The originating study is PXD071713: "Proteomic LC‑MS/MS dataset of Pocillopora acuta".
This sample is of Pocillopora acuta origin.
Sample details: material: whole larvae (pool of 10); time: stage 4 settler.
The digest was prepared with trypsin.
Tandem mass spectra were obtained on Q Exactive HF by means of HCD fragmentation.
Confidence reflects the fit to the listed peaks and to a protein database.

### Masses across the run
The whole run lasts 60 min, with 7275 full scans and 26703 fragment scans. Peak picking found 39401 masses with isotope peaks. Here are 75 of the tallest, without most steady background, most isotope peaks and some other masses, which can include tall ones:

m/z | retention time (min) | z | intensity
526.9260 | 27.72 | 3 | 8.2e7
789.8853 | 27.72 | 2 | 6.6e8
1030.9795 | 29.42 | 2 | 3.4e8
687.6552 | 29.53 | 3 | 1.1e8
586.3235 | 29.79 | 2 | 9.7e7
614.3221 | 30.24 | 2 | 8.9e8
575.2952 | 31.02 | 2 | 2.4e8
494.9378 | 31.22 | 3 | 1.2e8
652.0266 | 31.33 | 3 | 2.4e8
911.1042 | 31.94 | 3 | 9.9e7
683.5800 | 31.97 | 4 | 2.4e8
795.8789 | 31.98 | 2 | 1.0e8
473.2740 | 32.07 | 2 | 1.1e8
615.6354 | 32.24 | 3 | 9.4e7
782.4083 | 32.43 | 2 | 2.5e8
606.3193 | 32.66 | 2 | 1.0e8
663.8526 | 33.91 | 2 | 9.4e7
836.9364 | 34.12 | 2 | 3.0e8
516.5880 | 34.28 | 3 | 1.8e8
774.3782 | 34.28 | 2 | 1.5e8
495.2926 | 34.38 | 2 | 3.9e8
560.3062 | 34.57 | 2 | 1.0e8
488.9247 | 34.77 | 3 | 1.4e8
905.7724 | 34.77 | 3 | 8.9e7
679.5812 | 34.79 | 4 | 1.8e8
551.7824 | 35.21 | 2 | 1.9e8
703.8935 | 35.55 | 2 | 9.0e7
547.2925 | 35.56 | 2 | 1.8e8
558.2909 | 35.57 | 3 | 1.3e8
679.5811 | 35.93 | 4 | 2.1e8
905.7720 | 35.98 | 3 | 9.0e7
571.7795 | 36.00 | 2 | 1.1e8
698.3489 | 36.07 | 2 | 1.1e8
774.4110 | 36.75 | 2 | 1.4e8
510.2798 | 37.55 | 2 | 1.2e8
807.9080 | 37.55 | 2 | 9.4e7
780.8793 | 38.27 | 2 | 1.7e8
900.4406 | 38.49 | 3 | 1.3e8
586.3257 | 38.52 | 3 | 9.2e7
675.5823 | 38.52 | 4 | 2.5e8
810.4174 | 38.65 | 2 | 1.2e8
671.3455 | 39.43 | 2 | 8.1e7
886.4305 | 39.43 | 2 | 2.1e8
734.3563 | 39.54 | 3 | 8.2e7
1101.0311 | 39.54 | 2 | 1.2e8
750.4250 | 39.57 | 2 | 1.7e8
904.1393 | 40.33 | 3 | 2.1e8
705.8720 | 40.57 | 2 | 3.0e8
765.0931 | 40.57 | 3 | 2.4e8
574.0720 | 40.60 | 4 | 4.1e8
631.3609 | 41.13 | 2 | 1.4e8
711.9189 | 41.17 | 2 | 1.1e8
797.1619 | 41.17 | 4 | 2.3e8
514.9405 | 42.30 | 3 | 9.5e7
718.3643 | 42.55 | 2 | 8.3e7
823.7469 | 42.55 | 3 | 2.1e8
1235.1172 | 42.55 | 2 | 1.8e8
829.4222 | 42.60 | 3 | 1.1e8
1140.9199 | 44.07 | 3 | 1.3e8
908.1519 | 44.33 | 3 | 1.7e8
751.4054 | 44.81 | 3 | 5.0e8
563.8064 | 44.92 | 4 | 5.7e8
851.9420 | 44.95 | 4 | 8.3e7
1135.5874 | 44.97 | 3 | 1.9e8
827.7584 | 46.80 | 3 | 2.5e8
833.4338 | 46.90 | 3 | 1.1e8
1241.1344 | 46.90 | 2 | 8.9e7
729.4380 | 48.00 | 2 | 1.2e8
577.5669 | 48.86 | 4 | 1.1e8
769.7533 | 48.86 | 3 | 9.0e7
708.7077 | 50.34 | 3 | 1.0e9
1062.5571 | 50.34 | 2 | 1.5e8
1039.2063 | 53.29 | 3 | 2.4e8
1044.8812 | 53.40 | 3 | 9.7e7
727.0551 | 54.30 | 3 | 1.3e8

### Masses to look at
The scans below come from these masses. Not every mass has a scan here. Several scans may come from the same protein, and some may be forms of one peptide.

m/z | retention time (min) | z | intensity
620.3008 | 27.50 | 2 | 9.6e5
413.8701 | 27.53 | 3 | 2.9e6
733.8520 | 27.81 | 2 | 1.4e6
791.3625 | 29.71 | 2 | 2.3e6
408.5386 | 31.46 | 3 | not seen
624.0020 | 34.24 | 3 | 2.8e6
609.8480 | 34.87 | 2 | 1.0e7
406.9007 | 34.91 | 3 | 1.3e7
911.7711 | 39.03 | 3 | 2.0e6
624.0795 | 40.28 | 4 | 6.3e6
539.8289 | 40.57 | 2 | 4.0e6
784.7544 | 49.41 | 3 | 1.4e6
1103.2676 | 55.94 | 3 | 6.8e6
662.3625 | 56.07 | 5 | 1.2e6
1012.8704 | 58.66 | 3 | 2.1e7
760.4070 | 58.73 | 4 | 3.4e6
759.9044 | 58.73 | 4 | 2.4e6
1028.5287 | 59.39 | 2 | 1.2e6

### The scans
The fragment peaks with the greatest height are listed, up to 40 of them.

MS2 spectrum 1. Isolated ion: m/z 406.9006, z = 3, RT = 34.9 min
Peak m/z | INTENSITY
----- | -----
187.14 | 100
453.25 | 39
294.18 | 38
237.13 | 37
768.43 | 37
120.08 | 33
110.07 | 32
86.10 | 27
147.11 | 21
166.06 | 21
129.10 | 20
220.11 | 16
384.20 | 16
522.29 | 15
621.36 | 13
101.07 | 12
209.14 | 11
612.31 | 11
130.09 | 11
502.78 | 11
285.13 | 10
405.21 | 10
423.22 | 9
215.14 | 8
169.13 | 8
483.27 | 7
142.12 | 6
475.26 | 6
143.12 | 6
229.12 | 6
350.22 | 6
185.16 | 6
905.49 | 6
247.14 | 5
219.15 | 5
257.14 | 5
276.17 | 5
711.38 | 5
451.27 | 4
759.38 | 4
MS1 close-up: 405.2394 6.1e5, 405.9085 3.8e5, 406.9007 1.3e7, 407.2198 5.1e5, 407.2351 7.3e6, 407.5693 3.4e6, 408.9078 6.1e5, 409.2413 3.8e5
ID: TIVHFVVEFK
Certainty: high, 99%
Next best: none
Protein: SEA domain-containing protein (pdam_00016629, A0A3M6TFP4, Pocillopora damicornis)
Peak identities:
m/z 86.10: L/I immonium
m/z 110.07: H immonium
m/z 120.08: F immonium
m/z 129.10: y(1)-H2O
m/z 130.09: y(1)-NH3
m/z 147.11: y(1)
m/z 187.14: a(2)
m/z 209.14: VH-CO internal
m/z 215.14: b(2)
m/z 219.15: FV-CO internal
m/z 229.12: VE internal
m/z 237.13: VH internal
m/z 247.14: FV internal
m/z 257.14: HF-CO internal
m/z 276.17: y(2)-H2O
m/z 285.13: HF internal
m/z 294.18: y(2)
m/z 350.22: IVH internal
m/z 384.20: VHF internal
m/z 405.21: y(3)-H2O
m/z 423.22: y(3)
m/z 451.27: b(4)
m/z 453.25: y(7)^2+
m/z 475.26: FVVE internal
m/z 483.27: VHFV internal
m/z 502.78: y(8)^2+
m/z 522.29: y(4)
m/z 621.36: y(5)
m/z 768.43: y(6)
m/z 905.49: y(7)

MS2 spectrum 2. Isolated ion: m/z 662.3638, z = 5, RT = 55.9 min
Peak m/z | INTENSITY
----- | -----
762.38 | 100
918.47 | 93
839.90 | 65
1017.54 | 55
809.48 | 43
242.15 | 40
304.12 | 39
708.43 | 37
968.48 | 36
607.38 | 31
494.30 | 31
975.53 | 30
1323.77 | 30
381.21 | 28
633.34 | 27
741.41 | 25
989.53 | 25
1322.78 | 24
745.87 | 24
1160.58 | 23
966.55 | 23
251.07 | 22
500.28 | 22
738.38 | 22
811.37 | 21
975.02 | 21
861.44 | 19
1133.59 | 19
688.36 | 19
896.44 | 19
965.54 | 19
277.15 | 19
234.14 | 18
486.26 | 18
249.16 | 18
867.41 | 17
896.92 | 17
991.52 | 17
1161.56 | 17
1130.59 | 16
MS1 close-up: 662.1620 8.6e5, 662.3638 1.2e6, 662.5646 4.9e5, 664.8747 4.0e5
ID: LRTDFEVGVLQVYDGYKPFLGVTTLLFSK as its M+2 isotope
Certainty: high, 98%
Next best: none
Protein: SEA domain-containing protein (pdam_00016629, A0A3M6TFP4, Pocillopora damicornis)
Peak identities:
m/z 234.14: y(2)
m/z 242.15: LQ internal
m/z 381.21: y(3)
m/z 486.26: b(4)
m/z 494.30: y(4)
m/z 607.38: y(5)
m/z 633.34: b(5)
m/z 708.43: y(6)
m/z 762.38: b(6)
m/z 809.48: y(7)
m/z 861.44: b(7)
m/z 918.47: b(8)
m/z 975.02: y(17)^2+
m/z 975.53: y(17)^2+ isotope
m/z 1017.54: b(9)
m/z 1322.78: y(12)

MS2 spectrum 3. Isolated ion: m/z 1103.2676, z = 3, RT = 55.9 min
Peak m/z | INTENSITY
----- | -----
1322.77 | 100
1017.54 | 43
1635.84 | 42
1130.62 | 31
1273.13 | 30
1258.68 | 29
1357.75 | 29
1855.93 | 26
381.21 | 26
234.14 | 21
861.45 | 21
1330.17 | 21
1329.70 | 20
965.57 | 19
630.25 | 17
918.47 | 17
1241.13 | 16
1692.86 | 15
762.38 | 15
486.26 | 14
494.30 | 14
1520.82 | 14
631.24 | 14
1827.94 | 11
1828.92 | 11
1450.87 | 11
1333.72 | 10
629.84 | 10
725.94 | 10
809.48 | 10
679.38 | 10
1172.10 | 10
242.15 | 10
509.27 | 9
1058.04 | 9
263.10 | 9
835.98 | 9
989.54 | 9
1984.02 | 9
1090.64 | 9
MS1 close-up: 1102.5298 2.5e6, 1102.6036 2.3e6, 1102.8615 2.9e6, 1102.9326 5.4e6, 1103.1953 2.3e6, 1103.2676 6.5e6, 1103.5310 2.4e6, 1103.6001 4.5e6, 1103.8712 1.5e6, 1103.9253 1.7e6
ID: LRTDFEVGVLQVYDGYKPFLGVTTLLFSK as its M+2 isotope
Certainty: high, 99%
Next best: none
Protein: SEA domain-containing protein (pdam_00016629, A0A3M6TFP4, Pocillopora damicornis)
Peak identities:
m/z 234.14: y(2)
m/z 242.15: LQ internal
m/z 263.10: DF internal
m/z 381.21: y(3)
m/z 494.30: y(4)
m/z 509.27: b(9)^2+
m/z 629.84: b(11)^2+
m/z 679.38: b(12)^2+
m/z 725.94: y(13)^2+
m/z 762.38: b(6)
m/z 809.48: y(7)
m/z 835.98: y(15)^2+
m/z 861.45: b(7)
m/z 918.47: b(8)
m/z 965.57: y(9)
m/z 989.54: a(9)
m/z 1017.54: b(9)
m/z 1130.62: b(10)
m/z 1258.68: b(11)
m/z 1322.77: y(12)
m/z 1357.75: b(12)
m/z 1450.87: y(13)
m/z 1520.82: b(13)
m/z 1635.84: b(14)
m/z 1692.86: b(15)
m/z 1855.93: b(16)
m/z 1984.02: b(17)

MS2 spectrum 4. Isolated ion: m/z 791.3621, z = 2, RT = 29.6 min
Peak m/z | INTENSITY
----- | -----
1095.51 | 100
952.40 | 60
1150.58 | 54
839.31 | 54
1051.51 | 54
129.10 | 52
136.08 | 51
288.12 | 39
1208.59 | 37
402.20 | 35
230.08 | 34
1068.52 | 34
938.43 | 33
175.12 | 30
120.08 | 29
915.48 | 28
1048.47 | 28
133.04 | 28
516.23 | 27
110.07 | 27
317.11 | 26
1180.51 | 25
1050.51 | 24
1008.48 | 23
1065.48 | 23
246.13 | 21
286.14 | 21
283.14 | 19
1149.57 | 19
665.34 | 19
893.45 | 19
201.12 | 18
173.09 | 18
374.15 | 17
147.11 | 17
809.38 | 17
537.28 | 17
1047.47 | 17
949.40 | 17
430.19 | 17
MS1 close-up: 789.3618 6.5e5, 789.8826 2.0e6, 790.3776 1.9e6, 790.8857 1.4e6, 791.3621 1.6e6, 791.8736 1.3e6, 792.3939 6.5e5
ID: GGVC[Carbamidomethyl]ISDEVQTGFGR
Certainty: fairly high, 90%
Next best: none
Protein: Alanine--glyoxylate aminotransferase 2, mitochondrial (PMEA_00018167, A0AAU9X5I7, Pocillopora meandrina)
Peak identities:
m/z 120.08: F immonium
m/z 133.04: C(cam) immonium
m/z 175.12: y(1)
m/z 374.15: b(4)
m/z 537.28: y(5)
m/z 665.34: y(6)
m/z 893.45: y(8)
m/z 1008.48: y(9)
m/z 1095.51: y(10)
m/z 1208.59: y(11)

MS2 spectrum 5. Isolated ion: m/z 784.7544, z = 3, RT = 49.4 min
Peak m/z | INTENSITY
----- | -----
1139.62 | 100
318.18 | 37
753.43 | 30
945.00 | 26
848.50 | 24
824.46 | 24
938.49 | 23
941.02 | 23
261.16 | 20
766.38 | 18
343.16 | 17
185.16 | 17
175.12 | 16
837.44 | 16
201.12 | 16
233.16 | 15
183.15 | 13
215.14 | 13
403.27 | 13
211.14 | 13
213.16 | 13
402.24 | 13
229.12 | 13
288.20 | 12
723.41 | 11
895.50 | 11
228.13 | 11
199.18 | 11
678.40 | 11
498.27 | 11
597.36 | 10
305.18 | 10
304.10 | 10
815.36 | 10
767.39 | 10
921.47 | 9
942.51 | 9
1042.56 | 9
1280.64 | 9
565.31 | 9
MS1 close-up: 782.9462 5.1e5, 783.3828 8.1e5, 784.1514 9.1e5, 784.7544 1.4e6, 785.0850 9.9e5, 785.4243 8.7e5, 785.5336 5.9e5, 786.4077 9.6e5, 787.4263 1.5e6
ID: IVENVALGYLDNLNTFGTLTGK
Certainty: fairly high, 90%
Next best: none
Protein: N-alpha-acetyltransferase 15, NatA auxiliary subunit (pdam_00009751, A0A3M6TP95, Pocillopora damicornis)
Peak identities:
m/z 185.16: a(2)
m/z 201.12: y(4)-NH3^2+
m/z 213.16: b(2)
m/z 305.18: y(3)
m/z 343.16: VEN internal
m/z 723.41: y(7)
m/z 824.46: y(8)
m/z 921.47: y(9)-NH3
m/z 938.49: y(9)
m/z 942.51: b(9)-NH3
m/z 1280.64: y(12)
Probable second peptide in the scan: FLGIPFAAPPVGDLR/2 at m/z 785.45, with y(1) 175.12, b(2) 261.16, y(2) 288.20, b(3) 318.18, y(7) 753.43, y(9) 895.50, y(10) 1042.56, y(11) 1139.62

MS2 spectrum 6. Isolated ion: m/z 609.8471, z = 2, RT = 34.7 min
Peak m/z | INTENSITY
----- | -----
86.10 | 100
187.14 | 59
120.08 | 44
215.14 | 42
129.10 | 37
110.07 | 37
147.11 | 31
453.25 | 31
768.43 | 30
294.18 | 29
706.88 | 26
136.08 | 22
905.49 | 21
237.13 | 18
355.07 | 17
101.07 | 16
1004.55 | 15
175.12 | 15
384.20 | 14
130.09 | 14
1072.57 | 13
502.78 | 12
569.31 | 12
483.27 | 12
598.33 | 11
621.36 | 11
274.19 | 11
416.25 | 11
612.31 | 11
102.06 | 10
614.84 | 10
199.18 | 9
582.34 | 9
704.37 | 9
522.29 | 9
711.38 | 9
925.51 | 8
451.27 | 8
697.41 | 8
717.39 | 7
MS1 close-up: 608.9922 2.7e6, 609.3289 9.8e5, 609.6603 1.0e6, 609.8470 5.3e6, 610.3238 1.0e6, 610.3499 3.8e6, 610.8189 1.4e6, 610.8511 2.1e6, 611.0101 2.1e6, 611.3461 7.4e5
Same neutral mass as scan 1, at another charge and at about the same time. The peaks in common include scan 1's y(1), y(2), y(4), y(5), y(6), y(7), y(7)^2+ and y(8)^2+.
ID: TIVHFVVEFK
Certainty: high, 99%
Next best: none
Protein: SEA domain-containing protein (pdam_00016629, A0A3M6TFP4, Pocillopora damicornis)
Peak identities:
m/z 86.10: L/I immonium
m/z 102.06: E immonium
m/z 110.07: H immonium
m/z 120.08: F immonium
m/z 129.10: y(1)-H2O
m/z 130.09: y(1)-NH3
m/z 147.11: y(1)
m/z 187.14: a(2)
m/z 215.14: b(2)
m/z 237.13: VH internal
m/z 294.18: y(2)
m/z 384.20: VHF internal
m/z 451.27: b(4)
m/z 453.25: y(7)^2+
m/z 483.27: VHFV internal
m/z 502.78: y(8)^2+
m/z 522.29: y(4)
m/z 598.33: b(5)
m/z 621.36: y(5)
m/z 697.41: b(6)
m/z 768.43: y(6)
m/z 905.49: y(7)
m/z 925.51: b(8)
m/z 1004.55: y(8)

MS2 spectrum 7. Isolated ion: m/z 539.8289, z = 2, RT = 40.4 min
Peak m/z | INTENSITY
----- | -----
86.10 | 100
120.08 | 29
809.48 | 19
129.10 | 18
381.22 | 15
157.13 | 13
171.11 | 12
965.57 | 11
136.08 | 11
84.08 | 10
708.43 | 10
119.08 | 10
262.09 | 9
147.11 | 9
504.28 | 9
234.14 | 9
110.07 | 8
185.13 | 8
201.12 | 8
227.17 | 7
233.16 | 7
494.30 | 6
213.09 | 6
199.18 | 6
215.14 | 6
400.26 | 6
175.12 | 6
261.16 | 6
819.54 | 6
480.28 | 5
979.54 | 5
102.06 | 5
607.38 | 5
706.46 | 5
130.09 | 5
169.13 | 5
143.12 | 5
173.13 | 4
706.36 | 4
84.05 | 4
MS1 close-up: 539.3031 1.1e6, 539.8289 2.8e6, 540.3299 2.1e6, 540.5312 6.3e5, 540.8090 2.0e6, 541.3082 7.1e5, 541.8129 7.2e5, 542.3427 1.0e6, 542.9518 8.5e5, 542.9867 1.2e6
ID: LGVTTLLFSK
Certainty: high, 99%
Next best: none
Protein: SEA domain-containing protein (pdam_00016629, A0A3M6TFP4, Pocillopora damicornis)
Peak identities:
m/z 84.08: K-NH3 immonium
m/z 86.10: L/I immonium
m/z 120.08: F immonium
m/z 129.10: y(1)-H2O
m/z 130.09: y(1)-NH3
m/z 143.12: a(2)
m/z 147.11: y(1)
m/z 171.11: b(2)
m/z 173.13: VT-CO internal
m/z 199.18: LL-CO internal
m/z 201.12: VT internal
m/z 215.14: TL internal
m/z 227.17: LL internal
m/z 233.16: LF-CO internal
m/z 234.14: y(2)
m/z 261.16: LF internal
m/z 381.22: y(3)
m/z 494.30: y(4)
m/z 607.38: y(5)
m/z 708.43: y(6)
m/z 809.48: y(7)
m/z 965.57: y(9)

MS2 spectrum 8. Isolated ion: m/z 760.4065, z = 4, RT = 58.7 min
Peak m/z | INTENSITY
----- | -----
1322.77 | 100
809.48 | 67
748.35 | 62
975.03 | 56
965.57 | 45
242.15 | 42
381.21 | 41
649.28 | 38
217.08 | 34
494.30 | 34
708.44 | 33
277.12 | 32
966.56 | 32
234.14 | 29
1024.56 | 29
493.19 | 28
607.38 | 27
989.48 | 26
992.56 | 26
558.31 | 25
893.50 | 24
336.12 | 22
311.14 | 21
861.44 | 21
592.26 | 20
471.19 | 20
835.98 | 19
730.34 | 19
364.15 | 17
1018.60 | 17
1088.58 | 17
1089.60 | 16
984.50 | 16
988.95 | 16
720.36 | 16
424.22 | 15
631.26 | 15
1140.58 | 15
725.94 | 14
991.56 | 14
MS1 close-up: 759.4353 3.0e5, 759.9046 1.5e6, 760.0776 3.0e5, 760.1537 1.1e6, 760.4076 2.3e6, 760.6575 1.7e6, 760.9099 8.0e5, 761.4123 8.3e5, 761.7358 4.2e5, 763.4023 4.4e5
ID: TDFEVGVLQVYDGYKPFLGVTTLLFSK as its M+2 isotope
Certainty: high, 99%
Next best: none
Protein: SEA domain-containing protein (pdam_00016629, A0A3M6TFP4, Pocillopora damicornis)
Peak identities:
m/z 217.08: b(2)
m/z 234.14: y(2)
m/z 242.15: LQ internal
m/z 277.12: FE internal
m/z 336.12: YDG internal
m/z 364.15: b(3)
m/z 381.21: y(3)
m/z 493.19: b(4)
m/z 494.30: y(4)
m/z 592.26: b(5)
m/z 607.38: y(5)
m/z 631.26: b(6)-H2O
m/z 649.28: b(6)
m/z 708.44: y(6)
m/z 720.36: a(7)
m/z 725.94: y(13)^2+
m/z 730.34: b(7)-H2O
m/z 748.35: b(7)
m/z 809.48: y(7)
m/z 835.98: y(15)^2+
m/z 861.44: b(8)
m/z 893.50: y(16)^2+
m/z 965.57: y(9)
m/z 975.03: y(17)^2+
m/z 989.48: b(9)
m/z 1024.56: y(18)^2+
m/z 1322.77: y(12)

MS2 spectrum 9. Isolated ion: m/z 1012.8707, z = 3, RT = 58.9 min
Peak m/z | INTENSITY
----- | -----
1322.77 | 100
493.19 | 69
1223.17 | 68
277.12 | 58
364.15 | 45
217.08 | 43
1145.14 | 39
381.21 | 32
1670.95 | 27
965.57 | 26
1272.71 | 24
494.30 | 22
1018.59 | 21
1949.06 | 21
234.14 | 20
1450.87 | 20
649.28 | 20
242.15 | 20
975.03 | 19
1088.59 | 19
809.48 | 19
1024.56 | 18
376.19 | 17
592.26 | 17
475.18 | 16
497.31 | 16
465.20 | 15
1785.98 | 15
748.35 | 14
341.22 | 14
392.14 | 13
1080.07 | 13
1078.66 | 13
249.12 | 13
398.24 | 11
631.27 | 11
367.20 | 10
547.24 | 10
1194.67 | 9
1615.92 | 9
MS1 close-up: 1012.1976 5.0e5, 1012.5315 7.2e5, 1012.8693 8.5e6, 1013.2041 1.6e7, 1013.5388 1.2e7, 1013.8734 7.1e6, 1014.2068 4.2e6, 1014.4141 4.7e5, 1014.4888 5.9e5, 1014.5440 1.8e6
Compared with scan 7, this peptide measures about 1957.95 Da heavier. Shared peaks include scan 7's y(2), y(3), y(4), y(7) and y(9).
ID: TDFEVGVLQVYDGYKPFLGVTTLLFSK
Certainty: high, 99%
Next best: none
Protein: SEA domain-containing protein (pdam_00016629, A0A3M6TFP4, Pocillopora damicornis)
Peak identities:
m/z 217.08: b(2)
m/z 234.14: y(2)
m/z 242.15: LQ internal
m/z 249.12: FE-CO internal
m/z 277.12: FE internal
m/z 341.22: VLQ internal
m/z 364.15: b(3)
m/z 376.19: FEV internal
m/z 381.21: y(3)
m/z 392.14: DFE internal
m/z 398.24: GVLQ internal
m/z 465.20: a(4)
m/z 475.18: b(4)-H2O
m/z 493.19: b(4)
m/z 494.30: y(4)
m/z 592.26: b(5)
m/z 631.27: b(6)-H2O
m/z 649.28: b(6)
m/z 748.35: b(7)
m/z 809.48: y(7)
m/z 965.57: y(9)
m/z 975.03: y(17)^2+
m/z 1024.56: y(18)^2+
m/z 1078.66: y(10)
m/z 1080.07: y(19)-NH3^2+
m/z 1088.59: y(19)^2+
m/z 1145.14: y(20)^2+
m/z 1194.67: y(21)^2+
m/z 1223.17: y(22)^2+
m/z 1272.71: y(23)^2+
m/z 1322.77: y(12)
m/z 1450.87: y(13)
m/z 1670.95: y(15)
m/z 1785.98: y(16)

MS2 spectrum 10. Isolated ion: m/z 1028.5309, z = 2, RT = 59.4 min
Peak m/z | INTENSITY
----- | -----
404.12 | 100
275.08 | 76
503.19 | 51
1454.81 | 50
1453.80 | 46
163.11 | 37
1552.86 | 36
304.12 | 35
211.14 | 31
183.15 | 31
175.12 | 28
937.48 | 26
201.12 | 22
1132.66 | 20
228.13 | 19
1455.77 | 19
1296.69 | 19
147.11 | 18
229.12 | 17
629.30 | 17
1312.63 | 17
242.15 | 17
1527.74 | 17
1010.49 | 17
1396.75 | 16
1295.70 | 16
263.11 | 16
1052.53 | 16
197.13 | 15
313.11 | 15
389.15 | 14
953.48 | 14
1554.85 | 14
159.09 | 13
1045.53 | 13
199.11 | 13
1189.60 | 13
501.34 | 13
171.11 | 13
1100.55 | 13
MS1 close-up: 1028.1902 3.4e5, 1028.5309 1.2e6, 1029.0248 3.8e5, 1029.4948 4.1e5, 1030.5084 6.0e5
ID: NC[Carbamidomethyl]EVVGTYFLEELLQLK as its M+1 isotope
Certainty: high, 99%
Next best: none
Protein: Alanine--glyoxylate aminotransferase 2, mitochondrial (PMEA_00018167, A0AAU9X5I7, Pocillopora meandrina)
Peak identities:
m/z 147.11: y(1)
m/z 275.08: b(2)
m/z 389.15: C[Carbamidomethyl]EV internal
m/z 404.12: b(3)
m/z 501.34: y(4)
m/z 503.19: b(4)
m/z 1132.66: y(9)
m/z 1453.80: y(12)
m/z 1454.81: y(12) isotope
m/z 1552.86: y(13)

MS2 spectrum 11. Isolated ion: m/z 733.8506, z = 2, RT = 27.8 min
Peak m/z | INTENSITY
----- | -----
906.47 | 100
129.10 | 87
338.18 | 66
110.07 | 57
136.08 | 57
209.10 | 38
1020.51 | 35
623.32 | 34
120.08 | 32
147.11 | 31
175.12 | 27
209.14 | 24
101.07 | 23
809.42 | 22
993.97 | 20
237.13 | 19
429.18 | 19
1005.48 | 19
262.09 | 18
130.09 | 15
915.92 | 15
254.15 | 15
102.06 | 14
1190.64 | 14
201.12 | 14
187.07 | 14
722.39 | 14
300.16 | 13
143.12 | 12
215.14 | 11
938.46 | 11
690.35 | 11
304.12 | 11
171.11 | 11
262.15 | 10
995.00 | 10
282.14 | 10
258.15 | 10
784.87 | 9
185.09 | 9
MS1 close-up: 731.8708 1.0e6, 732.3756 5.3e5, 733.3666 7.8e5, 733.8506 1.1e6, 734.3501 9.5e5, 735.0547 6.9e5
ID: EGIM[Oxidation]NPSVGLDYR
Certainty: high, 99%
Next best: none
Protein: Peptidase M3A/M3B catalytic domain-containing protein (PMEA_00014028, A0AAU9WYL3, Pocillopora meandrina)
Peak identities:
m/z 102.06: a(1)
m/z 136.08: Y immonium
m/z 143.12: GI-CO internal
m/z 171.11: GI internal
m/z 175.12: y(1)
m/z 185.09: PS internal
m/z 187.07: b(2)
m/z 262.09: M[Oxidation]N internal
m/z 282.14: b(3)-H2O
m/z 300.16: b(3)
m/z 338.18: y(2)
m/z 429.18: b(4)-H2O
m/z 623.32: y(5)
m/z 722.39: y(6)
m/z 809.42: y(7)
m/z 906.47: y(8)
m/z 1020.51: y(9)

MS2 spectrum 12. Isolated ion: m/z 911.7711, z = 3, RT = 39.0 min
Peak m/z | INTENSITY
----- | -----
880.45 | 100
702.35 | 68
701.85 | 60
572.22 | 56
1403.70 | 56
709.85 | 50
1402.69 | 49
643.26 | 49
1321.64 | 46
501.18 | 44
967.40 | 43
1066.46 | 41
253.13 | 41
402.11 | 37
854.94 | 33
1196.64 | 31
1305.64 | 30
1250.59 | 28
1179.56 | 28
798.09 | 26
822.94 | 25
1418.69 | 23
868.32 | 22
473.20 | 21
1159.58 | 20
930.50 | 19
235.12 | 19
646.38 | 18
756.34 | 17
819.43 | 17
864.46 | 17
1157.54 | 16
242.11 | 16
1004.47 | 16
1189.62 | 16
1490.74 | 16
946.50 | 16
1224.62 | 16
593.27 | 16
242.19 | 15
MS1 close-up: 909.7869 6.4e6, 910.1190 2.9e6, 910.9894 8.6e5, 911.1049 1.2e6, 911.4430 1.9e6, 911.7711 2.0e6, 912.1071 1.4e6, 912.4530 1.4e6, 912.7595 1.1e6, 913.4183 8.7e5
ID: not identified

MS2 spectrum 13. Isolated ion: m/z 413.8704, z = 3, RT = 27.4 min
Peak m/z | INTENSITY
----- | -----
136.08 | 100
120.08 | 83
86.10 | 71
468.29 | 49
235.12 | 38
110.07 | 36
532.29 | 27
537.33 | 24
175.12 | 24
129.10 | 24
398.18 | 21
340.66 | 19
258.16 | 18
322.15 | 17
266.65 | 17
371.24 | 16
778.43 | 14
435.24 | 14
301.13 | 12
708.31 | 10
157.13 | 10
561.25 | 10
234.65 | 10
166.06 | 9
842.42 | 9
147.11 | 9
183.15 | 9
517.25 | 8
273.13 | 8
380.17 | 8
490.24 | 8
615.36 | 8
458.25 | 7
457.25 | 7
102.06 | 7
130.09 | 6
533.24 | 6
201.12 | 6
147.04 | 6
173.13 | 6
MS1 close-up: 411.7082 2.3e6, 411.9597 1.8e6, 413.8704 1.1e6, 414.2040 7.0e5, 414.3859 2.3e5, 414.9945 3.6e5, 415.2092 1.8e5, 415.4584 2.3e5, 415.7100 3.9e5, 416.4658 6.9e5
ID: YPHYFPIM[Oxidation]R
Certainty: high, 99%
Next best: none
Protein: Peptidase M3A/M3B catalytic domain-containing protein (PMEA_00014028, A0AAU9WYL3, Pocillopora meandrina)
Peak identities:
m/z 86.10: L/I immonium
m/z 110.07: H immonium
m/z 120.08: F immonium
m/z 136.08: Y immonium
m/z 175.12: y(1)
m/z 234.65: y(4)-CH4SO^2+
m/z 235.12: PH internal
m/z 258.16: y(2)-CH4SO
m/z 266.65: y(4)^2+
m/z 273.13: HY-CO internal
m/z 301.13: HY internal
m/z 322.15: y(2)
m/z 371.24: y(3)-CH4SO
m/z 380.17: b(3)-H2O
m/z 398.18: b(3)
m/z 435.24: y(3)
m/z 458.25: y(7)-CH4SO^2+
m/z 468.29: y(4)-CH4SO
m/z 490.24: y(7)^2+
m/z 532.29: y(4)
m/z 561.25: b(4)
m/z 615.36: y(5)-CH4SO
m/z 708.31: b(5)
m/z 778.43: y(6)-CH4SO
m/z 842.42: y(6)

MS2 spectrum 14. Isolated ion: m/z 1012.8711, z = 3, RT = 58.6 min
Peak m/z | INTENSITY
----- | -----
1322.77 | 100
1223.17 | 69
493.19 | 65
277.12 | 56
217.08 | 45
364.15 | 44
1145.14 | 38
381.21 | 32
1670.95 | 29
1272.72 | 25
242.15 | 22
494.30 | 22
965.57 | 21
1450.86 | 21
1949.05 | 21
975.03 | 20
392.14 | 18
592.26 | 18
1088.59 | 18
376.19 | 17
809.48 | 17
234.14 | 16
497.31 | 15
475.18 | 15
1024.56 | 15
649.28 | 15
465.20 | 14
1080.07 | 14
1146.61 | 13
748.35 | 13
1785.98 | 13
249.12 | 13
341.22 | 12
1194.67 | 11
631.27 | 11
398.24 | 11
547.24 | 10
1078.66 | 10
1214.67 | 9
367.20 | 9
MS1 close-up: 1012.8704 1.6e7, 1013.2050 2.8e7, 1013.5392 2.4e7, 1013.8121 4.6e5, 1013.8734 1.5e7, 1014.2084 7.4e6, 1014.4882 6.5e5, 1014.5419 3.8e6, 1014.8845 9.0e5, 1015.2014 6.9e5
Same precursor as scan 9 and at about the same time. Shared peaks include scan 9's y(16), y(17)^2+, y(18)^2+, y(19)^2+, y(20)^2+, y(21)^2+, y(22)^2+ and y(23)^2+.
ID: TDFEVGVLQVYDGYKPFLGVTTLLFSK
Certainty: high, 99%
Next best: none
Protein: SEA domain-containing protein (pdam_00016629, A0A3M6TFP4, Pocillopora damicornis)
Peak identities:
m/z 217.08: b(2)
m/z 234.14: y(2)
m/z 242.15: LQ internal
m/z 249.12: FE-CO internal
m/z 277.12: FE internal
m/z 341.22: VLQ internal
m/z 364.15: b(3)
m/z 376.19: FEV internal
m/z 381.21: y(3)
m/z 392.14: DFE internal
m/z 398.24: GVLQ internal
m/z 465.20: a(4)
m/z 475.18: b(4)-H2O
m/z 493.19: b(4)
m/z 494.30: y(4)
m/z 592.26: b(5)
m/z 631.27: b(6)-H2O
m/z 649.28: b(6)
m/z 748.35: b(7)
m/z 809.48: y(7)
m/z 965.57: y(9)
m/z 975.03: y(17)^2+
m/z 1024.56: y(18)^2+
m/z 1078.66: y(10)
m/z 1080.07: y(19)-NH3^2+
m/z 1088.59: y(19)^2+
m/z 1145.14: y(20)^2+
m/z 1194.67: y(21)^2+
m/z 1214.67: y(22)-NH3^2+
m/z 1223.17: y(22)^2+
m/z 1272.72: y(23)^2+
m/z 1322.77: y(12)
m/z 1450.86: y(13)
m/z 1670.95: y(15)
m/z 1785.98: y(16)
m/z 1949.05: y(17)

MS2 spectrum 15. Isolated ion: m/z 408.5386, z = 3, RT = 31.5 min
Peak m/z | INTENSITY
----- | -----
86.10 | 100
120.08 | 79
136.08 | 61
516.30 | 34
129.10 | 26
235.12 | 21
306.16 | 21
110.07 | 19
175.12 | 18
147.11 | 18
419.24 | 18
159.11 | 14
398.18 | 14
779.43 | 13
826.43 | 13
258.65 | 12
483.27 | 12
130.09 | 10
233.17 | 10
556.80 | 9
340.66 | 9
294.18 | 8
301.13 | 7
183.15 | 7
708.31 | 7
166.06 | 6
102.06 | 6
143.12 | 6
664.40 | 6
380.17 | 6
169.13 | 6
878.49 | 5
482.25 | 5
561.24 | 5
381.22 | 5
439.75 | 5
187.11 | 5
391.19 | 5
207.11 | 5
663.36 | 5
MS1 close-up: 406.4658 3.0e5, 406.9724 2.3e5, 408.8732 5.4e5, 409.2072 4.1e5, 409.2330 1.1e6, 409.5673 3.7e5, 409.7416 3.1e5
Against scan 13, the neutral mass is about 16.00 Da lighter. Recurring here: that scan's b(3), b(4), b(5) and y(1). Moved by the same mass, divided by the ion's charge: scan 13's y(2) to 306.16, y(3) to 419.24, y(4) to 516.30, y(4)^2+ to 258.65, y(6) to 826.43.
ID: YPHYFPIMR
Certainty: high, 99%
Next best: none
Protein: Peptidase M3A/M3B catalytic domain-containing protein (PMEA_00014028, A0AAU9WYL3, Pocillopora meandrina)
Peak identities:
m/z 86.10: L/I immonium
m/z 110.07: H immonium
m/z 120.08: F immonium
m/z 136.08: Y immonium
m/z 175.12: y(1)
m/z 235.12: PH internal
m/z 258.65: y(4)^2+
m/z 301.13: HY internal
m/z 306.16: y(2)
m/z 380.17: b(3)-H2O
m/z 398.18: b(3)
m/z 419.24: y(3)
m/z 482.25: y(7)^2+
m/z 516.30: y(4)
m/z 561.24: b(4)
m/z 663.36: y(5)
m/z 708.31: b(5)
m/z 826.43: y(6)

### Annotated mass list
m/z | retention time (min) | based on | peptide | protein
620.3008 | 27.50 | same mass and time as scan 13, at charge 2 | YPHYFPIM[Oxidation]R | Peptidase M3A/M3B catalytic domain-containing protein (A0AAU9WYL3)
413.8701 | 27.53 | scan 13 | YPHYFPIM[Oxidation]R | Peptidase M3A/M3B catalytic domain-containing protein (A0AAU9WYL3)
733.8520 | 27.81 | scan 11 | EGIM[Oxidation]NPSVGLDYR | Peptidase M3A/M3B catalytic domain-containing protein (A0AAU9WYL3)
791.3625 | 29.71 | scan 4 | GGVC[Carbamidomethyl]ISDEVQTGFGR | Alanine--glyoxylate aminotransferase 2, mitochondrial (A0AAU9X5I7)
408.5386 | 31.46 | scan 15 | YPHYFPIMR | Peptidase M3A/M3B catalytic domain-containing protein (A0AAU9WYL3)
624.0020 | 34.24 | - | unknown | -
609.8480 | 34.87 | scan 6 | TIVHFVVEFK | SEA domain-containing protein (A0A3M6TFP4)
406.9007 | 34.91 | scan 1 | TIVHFVVEFK | SEA domain-containing protein (A0A3M6TFP4)
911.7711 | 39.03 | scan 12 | unknown | -
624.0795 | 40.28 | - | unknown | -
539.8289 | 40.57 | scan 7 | LGVTTLLFSK | SEA domain-containing protein (A0A3M6TFP4)
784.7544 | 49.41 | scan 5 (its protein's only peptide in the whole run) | IVENVALGYLDNLNTFGTLTGK | N-alpha-acetyltransferase 15, NatA auxiliary subunit (A0A3M6TP95) (rests on one peptide)
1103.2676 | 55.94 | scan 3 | LRTDFEVGVLQVYDGYKPFLGVTTLLFSK as its M+2 isotope | SEA domain-containing protein (A0A3M6TFP4)
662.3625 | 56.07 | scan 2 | LRTDFEVGVLQVYDGYKPFLGVTTLLFSK as its M+2 isotope | SEA domain-containing protein (A0A3M6TFP4)
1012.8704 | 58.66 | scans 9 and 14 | TDFEVGVLQVYDGYKPFLGVTTLLFSK | SEA domain-containing protein (A0A3M6TFP4)
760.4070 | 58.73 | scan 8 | TDFEVGVLQVYDGYKPFLGVTTLLFSK as its M+2 isotope | SEA domain-containing protein (A0A3M6TFP4)
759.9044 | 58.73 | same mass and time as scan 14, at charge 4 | TDFEVGVLQVYDGYKPFLGVTTLLFSK | SEA domain-containing protein (A0A3M6TFP4)
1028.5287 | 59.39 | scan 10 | NC[Carbamidomethyl]EVVGTYFLEELLQLK as its M+1 isotope | Alanine--glyoxylate aminotransferase 2, mitochondrial (A0AAU9X5I7)

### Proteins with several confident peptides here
- Scans 1, 2, 3, 6, 7, 8, 9 and 14: 4 peptides of SEA domain-containing protein (pdam_00016629, A0A3M6TFP4, Pocillopora damicornis). These scans cover residues 88-116 and 122-131 of its 270 residues.
- Scans 4 and 10: 2 peptides of Alanine--glyoxylate aminotransferase 2, mitochondrial (PMEA_00018167, A0AAU9X5I7, Pocillopora meandrina). These scans cover residues 313-327 and 404-420 of its 511 residues.
- Scans 11, 13 and 15: 2 peptides of Peptidase M3A/M3B catalytic domain-containing protein (PMEA_00014028, A0AAU9WYL3, Pocillopora meandrina). These scans cover residues 201-209 and 610-622 of its 659 residues.